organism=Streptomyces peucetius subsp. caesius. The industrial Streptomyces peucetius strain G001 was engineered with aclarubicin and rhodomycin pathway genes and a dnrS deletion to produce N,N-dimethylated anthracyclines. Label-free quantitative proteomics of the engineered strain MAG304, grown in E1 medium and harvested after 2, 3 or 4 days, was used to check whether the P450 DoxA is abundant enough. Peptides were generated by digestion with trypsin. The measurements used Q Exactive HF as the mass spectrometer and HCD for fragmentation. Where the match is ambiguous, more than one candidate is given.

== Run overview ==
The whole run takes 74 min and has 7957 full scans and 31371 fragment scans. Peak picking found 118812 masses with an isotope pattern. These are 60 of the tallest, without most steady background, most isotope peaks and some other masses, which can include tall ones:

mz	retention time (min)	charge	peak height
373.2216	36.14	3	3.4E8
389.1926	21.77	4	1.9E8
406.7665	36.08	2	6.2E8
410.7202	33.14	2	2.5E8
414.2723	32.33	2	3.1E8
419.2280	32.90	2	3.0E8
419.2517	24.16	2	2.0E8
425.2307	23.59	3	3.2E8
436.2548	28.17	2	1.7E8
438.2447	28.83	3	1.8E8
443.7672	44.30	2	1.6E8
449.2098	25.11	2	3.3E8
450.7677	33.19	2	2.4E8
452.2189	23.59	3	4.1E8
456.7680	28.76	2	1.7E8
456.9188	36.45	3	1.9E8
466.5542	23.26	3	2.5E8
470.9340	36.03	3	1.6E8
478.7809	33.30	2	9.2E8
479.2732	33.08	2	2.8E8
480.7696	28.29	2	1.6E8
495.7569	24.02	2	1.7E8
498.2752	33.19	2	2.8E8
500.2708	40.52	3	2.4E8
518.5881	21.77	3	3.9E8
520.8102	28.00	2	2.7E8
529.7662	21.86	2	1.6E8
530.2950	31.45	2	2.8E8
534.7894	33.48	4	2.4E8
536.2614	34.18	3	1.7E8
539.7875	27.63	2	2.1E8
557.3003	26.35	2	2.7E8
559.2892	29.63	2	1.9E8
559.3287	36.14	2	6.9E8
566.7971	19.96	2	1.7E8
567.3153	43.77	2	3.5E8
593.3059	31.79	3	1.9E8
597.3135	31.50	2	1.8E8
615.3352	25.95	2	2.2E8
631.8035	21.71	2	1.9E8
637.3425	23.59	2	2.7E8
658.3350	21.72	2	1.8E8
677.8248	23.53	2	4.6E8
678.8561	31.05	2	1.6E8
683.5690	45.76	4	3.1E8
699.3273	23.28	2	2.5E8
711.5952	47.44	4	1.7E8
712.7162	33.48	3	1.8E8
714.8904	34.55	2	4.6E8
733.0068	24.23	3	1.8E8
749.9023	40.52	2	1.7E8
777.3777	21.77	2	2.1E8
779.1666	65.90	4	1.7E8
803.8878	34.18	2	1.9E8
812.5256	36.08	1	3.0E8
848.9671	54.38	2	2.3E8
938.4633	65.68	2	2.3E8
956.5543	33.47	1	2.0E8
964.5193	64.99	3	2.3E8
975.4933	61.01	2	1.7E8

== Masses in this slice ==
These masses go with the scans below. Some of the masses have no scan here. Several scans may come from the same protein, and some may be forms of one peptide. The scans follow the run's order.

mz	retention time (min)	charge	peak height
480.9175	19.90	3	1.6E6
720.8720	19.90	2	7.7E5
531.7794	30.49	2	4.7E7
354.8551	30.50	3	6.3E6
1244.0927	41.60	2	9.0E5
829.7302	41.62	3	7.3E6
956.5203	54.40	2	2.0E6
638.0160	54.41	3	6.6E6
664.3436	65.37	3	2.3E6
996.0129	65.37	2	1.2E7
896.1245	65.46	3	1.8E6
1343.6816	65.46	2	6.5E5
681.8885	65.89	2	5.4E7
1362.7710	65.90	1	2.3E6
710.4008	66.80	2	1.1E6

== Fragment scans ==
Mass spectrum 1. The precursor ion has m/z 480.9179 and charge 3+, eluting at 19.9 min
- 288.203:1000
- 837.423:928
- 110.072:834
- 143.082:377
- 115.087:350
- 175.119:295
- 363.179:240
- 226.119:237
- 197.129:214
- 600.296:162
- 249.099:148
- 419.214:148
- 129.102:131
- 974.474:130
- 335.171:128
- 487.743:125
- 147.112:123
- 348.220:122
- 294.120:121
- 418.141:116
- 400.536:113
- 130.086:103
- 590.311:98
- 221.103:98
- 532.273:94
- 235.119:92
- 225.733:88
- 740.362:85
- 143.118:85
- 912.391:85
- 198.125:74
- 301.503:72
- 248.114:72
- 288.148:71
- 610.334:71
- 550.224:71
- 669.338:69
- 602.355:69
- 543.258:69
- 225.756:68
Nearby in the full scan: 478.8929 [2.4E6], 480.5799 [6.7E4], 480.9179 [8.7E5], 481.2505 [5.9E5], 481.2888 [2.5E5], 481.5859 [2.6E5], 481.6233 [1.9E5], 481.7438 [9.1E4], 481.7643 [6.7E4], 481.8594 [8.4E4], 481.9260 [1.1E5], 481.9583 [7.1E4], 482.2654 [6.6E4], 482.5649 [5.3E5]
Ion assignments: 175.119 -> y1+ +R; 288.203 -> y2+ +L; 532.273 -> y4+ +ED; 669.338 -> y5+ +H; 335.171 -> y5++; 740.362 -> y6+ +A; 837.423 -> y7+ +P; 419.214 -> y7++; 974.474 -> y8+ +H; 487.743 -> y8++; 600.296 -> y10++ +PQ; 400.536 -> y10+++; 143.082 -> b2+ +AA; 543.258 -> y9-NH3++; 115.087 -> a2+; 197.129 -> internal VP; 198.125 -> internal PQ-CO; 226.119 -> internal PQ; 235.119 -> internal HP; 363.179 -> internal PQH; 550.224 -> internal PAHED; 110.072 -> immonium H
Putative IDs: {"AAVPQHPAHEDLR": "99%"}

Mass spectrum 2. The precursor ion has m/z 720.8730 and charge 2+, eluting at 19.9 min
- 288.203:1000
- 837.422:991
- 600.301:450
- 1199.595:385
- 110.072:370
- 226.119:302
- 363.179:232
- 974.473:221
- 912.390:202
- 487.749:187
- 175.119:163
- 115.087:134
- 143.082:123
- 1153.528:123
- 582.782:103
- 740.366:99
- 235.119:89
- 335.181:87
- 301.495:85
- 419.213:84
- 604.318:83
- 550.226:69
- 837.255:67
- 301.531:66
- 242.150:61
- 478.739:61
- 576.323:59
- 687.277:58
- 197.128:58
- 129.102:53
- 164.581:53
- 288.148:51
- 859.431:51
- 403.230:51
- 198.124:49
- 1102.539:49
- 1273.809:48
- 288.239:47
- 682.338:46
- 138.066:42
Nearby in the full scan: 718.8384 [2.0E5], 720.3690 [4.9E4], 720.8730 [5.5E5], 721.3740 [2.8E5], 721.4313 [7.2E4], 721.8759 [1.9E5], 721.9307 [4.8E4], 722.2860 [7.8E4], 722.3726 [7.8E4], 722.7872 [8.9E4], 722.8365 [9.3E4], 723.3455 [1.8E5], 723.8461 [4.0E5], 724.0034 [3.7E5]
The same neutral mass as scan 1, in a different charge state and at about the same time. Shared peaks include that scan's y1+, y2+, y6+, y7+, y7++, y8+, y8++ and y10++.
Ion assignments: 175.119 -> y1+ +R; 288.203 -> y2+ +L; 403.230 -> y3+ +D; 740.366 -> y6+ +AHE; 837.422 -> y7+ +P; 419.213 -> y7++; 974.473 -> y8+ +H; 487.749 -> y8++; 1102.539 -> y9+ +Q; 1199.595 -> y10+ +P; 600.301 -> y10++; 143.082 -> b2+ +AA; 242.150 -> b3+ +V; 604.318 -> b6+ +PQH; 1153.528 -> b11+; 478.739 -> y8-H2O++; 115.087 -> a2+; 576.323 -> a6+; 197.128 -> internal VP; 198.124 -> internal PQ-CO; 226.119 -> internal PQ; 235.119 -> internal HP; 363.179 -> internal PQH; 550.226 -> internal PAHED; 110.072 -> immonium H
Putative IDs: {"AAVPQHPAHEDLR": "99%"}

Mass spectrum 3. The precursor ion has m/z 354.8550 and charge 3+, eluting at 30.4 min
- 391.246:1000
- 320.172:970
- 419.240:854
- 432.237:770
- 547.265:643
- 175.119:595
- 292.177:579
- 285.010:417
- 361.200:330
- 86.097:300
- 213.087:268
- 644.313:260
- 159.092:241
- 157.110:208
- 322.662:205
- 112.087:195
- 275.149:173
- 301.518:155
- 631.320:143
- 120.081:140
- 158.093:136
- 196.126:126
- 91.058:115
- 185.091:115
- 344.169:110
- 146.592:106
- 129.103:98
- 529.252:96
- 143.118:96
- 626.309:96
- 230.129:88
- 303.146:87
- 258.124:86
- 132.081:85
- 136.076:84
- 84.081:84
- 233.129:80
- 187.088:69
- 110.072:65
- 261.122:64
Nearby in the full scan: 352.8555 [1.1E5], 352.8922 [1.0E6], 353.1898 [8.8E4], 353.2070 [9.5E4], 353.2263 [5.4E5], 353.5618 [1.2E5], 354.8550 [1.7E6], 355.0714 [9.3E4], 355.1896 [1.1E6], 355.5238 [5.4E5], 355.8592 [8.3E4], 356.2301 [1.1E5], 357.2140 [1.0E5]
Ion assignments: 175.119 -> y1+ +R; 361.200 -> y2+ +W; 432.237 -> y3+ +A; 547.265 -> y4+ +D; 644.313 -> y5+ +P; 322.662 -> y5++; 320.172 -> b2+ +RY; 419.240 -> b3+ +V; 631.320 -> b5+ +PD; 157.110 -> y1-H2O+; 158.093 -> y1-NH3+; 344.169 -> y2-NH3+; 529.252 -> y4-H2O+; 626.309 -> y5-H2O+; 303.146 -> b2-NH3+; 292.177 -> a2+; 391.246 -> a3+; 185.091 -> internal PD-CO; 213.087 -> internal PD; 230.129 -> internal AW-CO; 258.124 -> internal AW; 112.087 -> immonium R-NH3; 136.076 -> immonium Y; 159.092 -> immonium W
Putative IDs: {"RYVPDAWR": "99%"}

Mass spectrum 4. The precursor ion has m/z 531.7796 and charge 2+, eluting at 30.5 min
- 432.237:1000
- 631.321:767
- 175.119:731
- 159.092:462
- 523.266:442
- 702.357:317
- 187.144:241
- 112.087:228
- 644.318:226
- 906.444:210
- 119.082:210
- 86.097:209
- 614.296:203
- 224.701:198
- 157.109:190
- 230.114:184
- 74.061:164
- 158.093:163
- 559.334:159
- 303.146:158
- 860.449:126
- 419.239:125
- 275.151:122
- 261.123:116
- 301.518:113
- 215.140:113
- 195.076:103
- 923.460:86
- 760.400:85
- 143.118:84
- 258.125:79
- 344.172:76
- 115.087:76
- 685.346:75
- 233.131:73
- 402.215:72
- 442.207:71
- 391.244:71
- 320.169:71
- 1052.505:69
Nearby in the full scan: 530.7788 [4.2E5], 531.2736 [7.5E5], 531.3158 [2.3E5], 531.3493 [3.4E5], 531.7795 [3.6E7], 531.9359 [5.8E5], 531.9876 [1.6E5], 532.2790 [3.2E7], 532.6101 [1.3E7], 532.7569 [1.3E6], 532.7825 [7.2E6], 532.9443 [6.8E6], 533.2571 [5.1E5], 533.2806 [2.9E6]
The same neutral mass as scan 3, at another charge and at about the same time. Shared peaks include that scan's b2+, b3+, b5+, y1+, y3+ and y5+.
Ion assignments: 175.119 -> y1+ +R; 432.237 -> y3+ +AW; 644.318 -> y5+ +PD; 906.444 -> y7+ +YV; 320.169 -> b2+ +RY; 419.239 -> b3+ +V; 631.321 -> b5+ +PD; 702.357 -> b6+ +A; 157.109 -> y1-H2O+; 158.093 -> y1-NH3+; 344.172 -> y2-NH3+; 303.146 -> b2-NH3+; 402.215 -> b3-NH3+; 614.296 -> b5-NH3+; 391.244 -> a3+; 523.266 -> p-NH3++; 258.125 -> internal AW; 112.087 -> immonium R-NH3; 159.092 -> immonium W
Putative IDs: {"RYVPDAWR": "99%"}

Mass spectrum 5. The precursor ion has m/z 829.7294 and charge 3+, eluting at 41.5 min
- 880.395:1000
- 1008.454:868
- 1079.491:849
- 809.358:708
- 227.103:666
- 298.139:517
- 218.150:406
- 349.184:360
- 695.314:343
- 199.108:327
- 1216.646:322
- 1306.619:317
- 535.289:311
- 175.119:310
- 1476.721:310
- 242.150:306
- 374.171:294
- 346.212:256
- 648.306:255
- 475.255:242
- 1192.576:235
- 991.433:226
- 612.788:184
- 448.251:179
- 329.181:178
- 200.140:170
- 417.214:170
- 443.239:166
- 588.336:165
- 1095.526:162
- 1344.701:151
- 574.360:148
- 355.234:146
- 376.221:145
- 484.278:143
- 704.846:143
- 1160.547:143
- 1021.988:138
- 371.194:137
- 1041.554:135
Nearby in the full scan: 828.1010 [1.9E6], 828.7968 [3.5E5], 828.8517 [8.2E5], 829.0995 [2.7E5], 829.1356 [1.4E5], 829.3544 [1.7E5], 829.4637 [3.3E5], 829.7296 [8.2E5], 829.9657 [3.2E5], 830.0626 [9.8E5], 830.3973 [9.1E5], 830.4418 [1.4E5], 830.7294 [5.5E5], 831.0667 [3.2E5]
Ion assignments: 175.119 -> y1+ +R; 349.184 -> y3+ +SS; 448.251 -> y4+ +V; 535.289 -> y5+ +S; 695.314 -> y6+ +C[Carbamidomethyl]; 809.358 -> y7+ +N; 880.395 -> y8+ +A; 1008.454 -> y9+ +Q; 1079.491 -> y10+ +A; 1192.576 -> y11+ +L; 1306.619 -> y12+ +N; 1476.721 -> y14+ +GL; 1021.988 -> y20++; 1095.526 -> y21++ +F; 298.139 -> b3+ +APE; 648.306 -> b13++; 704.846 -> b14++ +L; 991.433 -> y9-NH3+; 199.108 -> internal PE-CO; 227.103 -> internal PE; 374.171 -> internal PEF
Putative IDs: {"APEFTEAAGHGLNLAQANC[Carbamidomethyl]SVSSR": "99%"}

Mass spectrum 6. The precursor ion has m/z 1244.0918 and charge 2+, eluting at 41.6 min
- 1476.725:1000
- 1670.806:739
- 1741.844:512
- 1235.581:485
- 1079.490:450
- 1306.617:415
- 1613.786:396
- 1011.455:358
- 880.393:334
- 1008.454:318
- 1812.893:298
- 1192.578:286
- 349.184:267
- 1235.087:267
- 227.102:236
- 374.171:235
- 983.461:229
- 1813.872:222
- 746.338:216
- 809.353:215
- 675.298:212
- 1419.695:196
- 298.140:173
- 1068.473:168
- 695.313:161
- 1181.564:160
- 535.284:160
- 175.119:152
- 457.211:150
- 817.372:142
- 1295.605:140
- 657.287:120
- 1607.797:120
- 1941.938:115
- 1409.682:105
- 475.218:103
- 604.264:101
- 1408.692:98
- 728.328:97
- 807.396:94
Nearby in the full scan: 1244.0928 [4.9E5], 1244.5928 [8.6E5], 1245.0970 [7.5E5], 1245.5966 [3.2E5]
Same neutral mass as scan 5, in a different charge state and at about the same time. The peaks in common include that scan's y6+, y7+, y8+, y9+, y10+, y11+, y12+ and y14+.
Ion assignments: 175.119 -> y1+ +R; 349.184 -> y3+ +SS; 535.284 -> y5+ +SV; 695.313 -> y6+ +C[Carbamidomethyl]; 809.353 -> y7+ +N; 880.393 -> y8+ +A; 1008.454 -> y9+ +Q; 1079.490 -> y10+ +A; 1192.578 -> y11+ +L; 1306.617 -> y12+ +N; 1419.695 -> y13+ +L; 1476.725 -> y14+ +G; 1613.786 -> y15+ +H; 807.396 -> y15++; 1670.806 -> y16+ +G; 1741.844 -> y17+ +A; 1812.893 -> y18+ +A; 1941.938 -> y19+ +E; 298.140 -> b3+ +APE; 675.298 -> b6+ +FTE; 746.338 -> b7+ +A; 817.372 -> b8+ +A; 1011.455 -> b10+ +GH; 1068.473 -> b11+ +G; 1181.564 -> b12+ +L; 1295.605 -> b13+ +N; 1408.692 -> b14+ +L; 1607.797 -> b16+ +AQ; 657.287 -> b6-H2O+; 728.328 -> b7-H2O+; 983.461 -> a10+; 1235.087 -> p-H2O++; 1235.581 -> p-NH3++; 227.102 -> internal PE; 374.171 -> internal PEF; 475.218 -> internal PEFT; 604.264 -> internal PEFTE
Putative IDs: {"APEFTEAAGHGLNLAQANC[Carbamidomethyl]SVSSR": "99%"}

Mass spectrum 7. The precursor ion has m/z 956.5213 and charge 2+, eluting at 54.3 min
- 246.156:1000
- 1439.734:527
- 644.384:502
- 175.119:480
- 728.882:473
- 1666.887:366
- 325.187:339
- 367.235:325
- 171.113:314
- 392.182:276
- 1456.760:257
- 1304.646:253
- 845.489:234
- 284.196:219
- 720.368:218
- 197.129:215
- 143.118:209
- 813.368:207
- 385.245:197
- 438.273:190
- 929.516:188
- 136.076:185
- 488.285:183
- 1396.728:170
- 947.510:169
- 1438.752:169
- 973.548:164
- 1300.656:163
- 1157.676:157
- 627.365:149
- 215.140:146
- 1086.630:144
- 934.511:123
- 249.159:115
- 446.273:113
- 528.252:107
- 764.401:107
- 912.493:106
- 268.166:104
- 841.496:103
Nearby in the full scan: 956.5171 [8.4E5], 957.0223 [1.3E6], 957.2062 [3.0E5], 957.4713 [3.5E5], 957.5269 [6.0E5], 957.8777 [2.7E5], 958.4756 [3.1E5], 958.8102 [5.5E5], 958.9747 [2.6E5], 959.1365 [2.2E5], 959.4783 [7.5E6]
Ion assignments: 175.119 -> y1+ +R; 246.156 -> y2+ +A; 488.285 -> y4+ +LE; 644.384 -> y5+ +R; 929.516 -> y8+ +GLD; 1456.760 -> y13+; 728.882 -> y13++; 764.401 -> y14++ +A; 171.113 -> b2+ +AV; 284.196 -> b3+ +I; 385.245 -> b4+ +T; 1666.887 -> b16+; 912.493 -> y8-NH3+; 1438.752 -> y13-H2O+; 1439.734 -> y13-NH3+; 720.368 -> y13-NH3++; 367.235 -> b4-H2O+; 438.273 -> b5-H2O+; 143.118 -> a2+; 947.510 -> p-H2O++; 197.129 -> internal IT-H2O; 215.140 -> internal IT
Putative IDs: {"AVITAPGPFEGLDRLEAR": "99%"}

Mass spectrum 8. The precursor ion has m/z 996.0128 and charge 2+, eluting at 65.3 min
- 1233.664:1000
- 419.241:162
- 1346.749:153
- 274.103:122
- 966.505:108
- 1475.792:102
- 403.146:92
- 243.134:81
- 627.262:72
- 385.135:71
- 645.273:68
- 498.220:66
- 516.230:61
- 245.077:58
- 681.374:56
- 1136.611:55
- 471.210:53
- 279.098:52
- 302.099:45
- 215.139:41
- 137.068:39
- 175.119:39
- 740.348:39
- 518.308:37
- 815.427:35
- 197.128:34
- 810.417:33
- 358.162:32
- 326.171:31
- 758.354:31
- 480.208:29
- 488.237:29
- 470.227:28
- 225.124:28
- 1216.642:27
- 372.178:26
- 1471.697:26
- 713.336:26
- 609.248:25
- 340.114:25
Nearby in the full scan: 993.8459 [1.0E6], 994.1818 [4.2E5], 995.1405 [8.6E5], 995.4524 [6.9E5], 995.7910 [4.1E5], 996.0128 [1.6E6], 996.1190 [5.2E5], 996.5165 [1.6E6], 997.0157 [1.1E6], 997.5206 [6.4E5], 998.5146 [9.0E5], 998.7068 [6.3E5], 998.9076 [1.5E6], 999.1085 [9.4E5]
Ion assignments: 175.119 -> y1+ +R; 419.241 -> y3+ +PF; 518.308 -> y4+ +V; 681.374 -> y5+ +Y; 810.417 -> y6+ +E; 966.505 -> y8+ +GV; 1136.611 -> y10+ +GL; 1233.664 -> y11+ +P; 1346.749 -> y12+ +L; 1475.792 -> y13+ +E; 274.103 -> b3+ +TGD; 403.146 -> b4+ +E; 516.230 -> b5+ +L; 645.273 -> b6+ +E; 758.354 -> b7+ +L; 1216.642 -> y11-NH3+; 385.135 -> b4-H2O+; 498.220 -> b5-H2O+; 627.262 -> b6-H2O+; 740.348 -> b7-H2O+; 488.237 -> a5+; 197.128 -> internal VP; 215.139 -> internal EL-CO; 225.124 -> internal EL-H2O; 243.134 -> internal EL; 245.077 -> internal DE; 302.099 -> internal GDE; 358.162 -> internal DEL; 372.178 -> internal ELE
Putative IDs: {"TGDELELPGLGVEYVPFR": "99%"}

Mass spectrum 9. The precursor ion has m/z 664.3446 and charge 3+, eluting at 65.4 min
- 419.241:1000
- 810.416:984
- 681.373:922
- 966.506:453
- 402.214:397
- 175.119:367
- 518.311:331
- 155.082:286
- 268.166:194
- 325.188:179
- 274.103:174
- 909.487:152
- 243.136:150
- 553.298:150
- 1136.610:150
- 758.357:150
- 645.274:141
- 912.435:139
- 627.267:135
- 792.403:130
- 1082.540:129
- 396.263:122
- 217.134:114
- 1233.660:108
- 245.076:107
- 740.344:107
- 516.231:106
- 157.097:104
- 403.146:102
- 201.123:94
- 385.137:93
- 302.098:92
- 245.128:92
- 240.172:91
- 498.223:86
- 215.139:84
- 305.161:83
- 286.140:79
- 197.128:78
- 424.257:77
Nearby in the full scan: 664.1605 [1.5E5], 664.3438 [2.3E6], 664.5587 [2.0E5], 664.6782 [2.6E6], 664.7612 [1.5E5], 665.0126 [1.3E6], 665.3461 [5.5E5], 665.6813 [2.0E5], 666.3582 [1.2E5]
Same neutral mass as scan 8, in a different charge state and at about the same time. Recurring here: that scan's y1+, y3+, y4+, y5+, y6+, y8+, y10+ and y11+.
Ion assignments: 175.119 -> y1+ +R; 419.241 -> y3+ +PF; 518.311 -> y4+ +V; 681.373 -> y5+ +Y; 810.416 -> y6+ +E; 909.487 -> y7+ +V; 966.506 -> y8+ +G; 1136.610 -> y10+ +GL; 1233.660 -> y11+ +P; 274.103 -> b3+ +TGD; 403.146 -> b4+ +E; 516.231 -> b5+ +L; 645.274 -> b6+ +E; 758.357 -> b7+ +L; 912.435 -> b9+ +PG; 1082.540 -> b11+ +LG; 305.161 -> y2-NH3+; 402.214 -> y3-NH3+; 792.403 -> y6-H2O+; 385.137 -> b4-H2O+; 498.223 -> b5-H2O+; 627.267 -> b6-H2O+; 740.344 -> b7-H2O+; 155.082 -> internal PG; 157.097 -> internal GV; 197.128 -> internal VP; 215.139 -> internal EL-CO; 217.134 -> internal PF-CO; 243.136 -> internal EL; 245.076 -> internal DE; 245.128 -> internal PF; 268.166 -> internal LPG; 286.140 -> internal GVE; 302.098 -> internal GDE; 325.188 -> internal PGLG; 424.257 -> internal PGLGV; 553.298 -> internal PGLGVE
Putative IDs: {"TGDELELPGLGVEYVPFR": "99%"}

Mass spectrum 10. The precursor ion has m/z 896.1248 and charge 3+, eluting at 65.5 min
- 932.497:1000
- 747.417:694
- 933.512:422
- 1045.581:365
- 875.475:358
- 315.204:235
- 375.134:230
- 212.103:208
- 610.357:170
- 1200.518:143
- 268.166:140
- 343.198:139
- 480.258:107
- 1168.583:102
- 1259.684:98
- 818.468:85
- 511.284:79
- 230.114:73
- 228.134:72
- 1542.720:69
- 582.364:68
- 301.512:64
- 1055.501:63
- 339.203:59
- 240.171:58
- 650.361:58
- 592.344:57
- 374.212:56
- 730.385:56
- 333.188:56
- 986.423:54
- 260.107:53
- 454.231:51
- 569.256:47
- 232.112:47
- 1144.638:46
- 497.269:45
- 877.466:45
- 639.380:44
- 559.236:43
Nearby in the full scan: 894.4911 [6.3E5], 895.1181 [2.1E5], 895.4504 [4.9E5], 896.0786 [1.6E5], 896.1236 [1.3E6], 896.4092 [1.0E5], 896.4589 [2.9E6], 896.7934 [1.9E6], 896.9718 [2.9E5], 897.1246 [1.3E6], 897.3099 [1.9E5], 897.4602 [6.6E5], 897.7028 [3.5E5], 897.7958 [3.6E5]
Ion assignments: 333.188 -> y3+ +SAR; 480.258 -> y4+ +F; 650.361 -> y6+ +GI; 747.417 -> y7+ +P; 374.212 -> y7++; 875.475 -> y9+ +GA; 932.497 -> y10+ +G; 1045.581 -> y11+ +L; 1259.684 -> y13+ +DV; 230.114 -> b3+ +ATG; 343.198 -> b4+ +L; 511.284 -> b6+ +PA; 610.357 -> b7+ +V; 1055.501 -> b12+; 1168.583 -> b13+ +L; 1542.720 -> b16+ +C[Carbamidomethyl]VD; 730.385 -> y7-NH3+; 212.103 -> b3-H2O+; 592.344 -> b7-H2O+; 315.204 -> a4+; 582.364 -> a7+; 228.134 -> internal LGG; 232.112 -> internal C[Carbamidomethyl]V-CO; 260.107 -> internal C[Carbamidomethyl]V; 268.166 -> internal GLP; 339.203 -> internal GLPA; 375.134 -> internal C[Carbamidomethyl]VD; 454.231 -> internal PAVAD; 569.256 -> internal PAVADD
Putative IDs: {"ATGLPAVADDSGLC[Carbamidomethyl]VDVLGGAPGIFSAR": "99%"}
Protein: dITP/XTP pyrophosphatase (rdgB, A0ABY6I5Z1)

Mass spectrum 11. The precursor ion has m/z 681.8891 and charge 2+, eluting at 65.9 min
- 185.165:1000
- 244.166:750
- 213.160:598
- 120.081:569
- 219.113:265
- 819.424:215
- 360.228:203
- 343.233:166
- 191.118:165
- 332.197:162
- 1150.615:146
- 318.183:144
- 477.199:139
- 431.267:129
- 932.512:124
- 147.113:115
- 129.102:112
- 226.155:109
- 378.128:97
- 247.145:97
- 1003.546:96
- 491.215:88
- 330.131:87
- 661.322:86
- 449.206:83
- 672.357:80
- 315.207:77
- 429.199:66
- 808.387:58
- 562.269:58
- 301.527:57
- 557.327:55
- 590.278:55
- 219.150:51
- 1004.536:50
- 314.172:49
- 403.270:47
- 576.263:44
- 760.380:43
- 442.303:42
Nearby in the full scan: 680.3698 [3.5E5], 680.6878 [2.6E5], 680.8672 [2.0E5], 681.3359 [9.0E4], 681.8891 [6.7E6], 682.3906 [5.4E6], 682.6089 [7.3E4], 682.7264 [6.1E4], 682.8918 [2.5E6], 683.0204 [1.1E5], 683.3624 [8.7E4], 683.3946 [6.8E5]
Ion assignments: 147.113 -> y1+ +K; 244.166 -> y2+ +P; 343.233 -> y3+ +V; 442.303 -> y4+ +V; 557.327 -> y5+ +D; 672.357 -> y6+ +D; 819.424 -> y7+ +F; 932.512 -> y8+ +L; 1003.546 -> y9+ +A; 1150.615 -> y10+ +F; 213.160 -> b2+ +IV; 360.228 -> b3+ +F; 431.267 -> b4+ +A; 129.102 -> y1-H2O+; 226.155 -> y2-H2O+; 185.165 -> a2+; 403.270 -> a4+; 191.118 -> internal FA-CO; 219.113 -> internal FA; 219.150 -> internal VF-CO; 247.145 -> internal VF; 314.172 -> internal DVV; 318.183 -> internal VFA; 330.131 -> internal DDV; 332.197 -> internal FAL; 378.128 -> internal FDD; 429.199 -> internal DDVV; 477.199 -> internal FDDV; 491.215 -> internal LFDD; 120.081 -> immonium F
Putative IDs: {"IVFALFDDVVPK": "99%"}

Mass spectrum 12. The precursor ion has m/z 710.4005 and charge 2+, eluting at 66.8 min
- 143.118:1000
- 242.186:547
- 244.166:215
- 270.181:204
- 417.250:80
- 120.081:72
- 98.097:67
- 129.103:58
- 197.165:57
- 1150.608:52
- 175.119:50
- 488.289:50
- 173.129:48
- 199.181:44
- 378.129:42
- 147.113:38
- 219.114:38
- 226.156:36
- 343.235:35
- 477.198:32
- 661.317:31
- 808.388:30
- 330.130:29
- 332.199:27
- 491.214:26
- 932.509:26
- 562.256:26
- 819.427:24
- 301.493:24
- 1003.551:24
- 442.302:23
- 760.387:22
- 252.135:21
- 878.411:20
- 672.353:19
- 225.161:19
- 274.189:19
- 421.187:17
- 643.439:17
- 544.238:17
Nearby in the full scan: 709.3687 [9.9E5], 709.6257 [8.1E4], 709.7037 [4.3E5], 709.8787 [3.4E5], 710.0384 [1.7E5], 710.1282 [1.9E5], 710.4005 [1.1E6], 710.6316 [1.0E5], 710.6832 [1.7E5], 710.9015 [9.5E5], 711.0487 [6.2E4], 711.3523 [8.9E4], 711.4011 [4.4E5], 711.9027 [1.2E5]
Against scan 11, this peptide measures about 57.02 Da heavier. Recurring here: scan 11's y2+, y3+, y4+, y6+, y7+, y8+, y9+ and y10+. Shifted by that mass: that scan's b2+ to 270.181, b3+ to 417.250, b4+ to 488.289.
Ion assignments: 147.113 -> y1+ +K; 244.166 -> y2+ +P; 343.235 -> y3+ +V; 442.302 -> y4+ +V; 672.353 -> y6+ +DD; 819.427 -> y7+ +F; 932.509 -> y8+ +L; 1003.551 -> y9+ +A; 1150.608 -> y10+ +F; 270.181 -> b2+ +[Carbamidomethyl]-IV; 417.250 -> b3+ +F; 488.289 -> b4+ +A; 129.103 -> y1-H2O+; 226.156 -> y2-H2O+; 143.118 -> a1+; 242.186 -> a2+; 219.114 -> internal FA; 330.130 -> internal DDV; 332.199 -> internal FAL; 378.129 -> internal FDD; 477.198 -> internal FDDV; 491.214 -> internal LFDD; 120.081 -> immonium F
Putative IDs: {"[Carbamidomethyl]-IVFALFDDVVPK": "75%", "anything else": "25%"}

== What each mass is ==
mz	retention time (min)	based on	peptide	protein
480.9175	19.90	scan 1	AAVPQHPAHEDLR	-
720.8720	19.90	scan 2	AAVPQHPAHEDLR	-
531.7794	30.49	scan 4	RYVPDAWR	-
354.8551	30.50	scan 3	RYVPDAWR	-
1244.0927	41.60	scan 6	APEFTEAAGHGLNLAQANC[Carbamidomethyl]SVSSR	-
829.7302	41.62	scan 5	APEFTEAAGHGLNLAQANC[Carbamidomethyl]SVSSR	-
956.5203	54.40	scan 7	AVITAPGPFEGLDRLEAR	-
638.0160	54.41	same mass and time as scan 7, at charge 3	AVITAPGPFEGLDRLEAR	-
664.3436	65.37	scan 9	TGDELELPGLGVEYVPFR	-
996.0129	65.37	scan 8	TGDELELPGLGVEYVPFR	-
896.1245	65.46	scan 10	ATGLPAVADDSGLC[Carbamidomethyl]VDVLGGAPGIFSAR	rdgB
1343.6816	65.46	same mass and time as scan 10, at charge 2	ATGLPAVADDSGLC[Carbamidomethyl]VDVLGGAPGIFSAR	rdgB
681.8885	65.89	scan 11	IVFALFDDVVPK	-
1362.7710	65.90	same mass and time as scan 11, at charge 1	IVFALFDDVVPK	-
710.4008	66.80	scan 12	[Carbamidomethyl]-IVFALFDDVVPK (uncertain)	-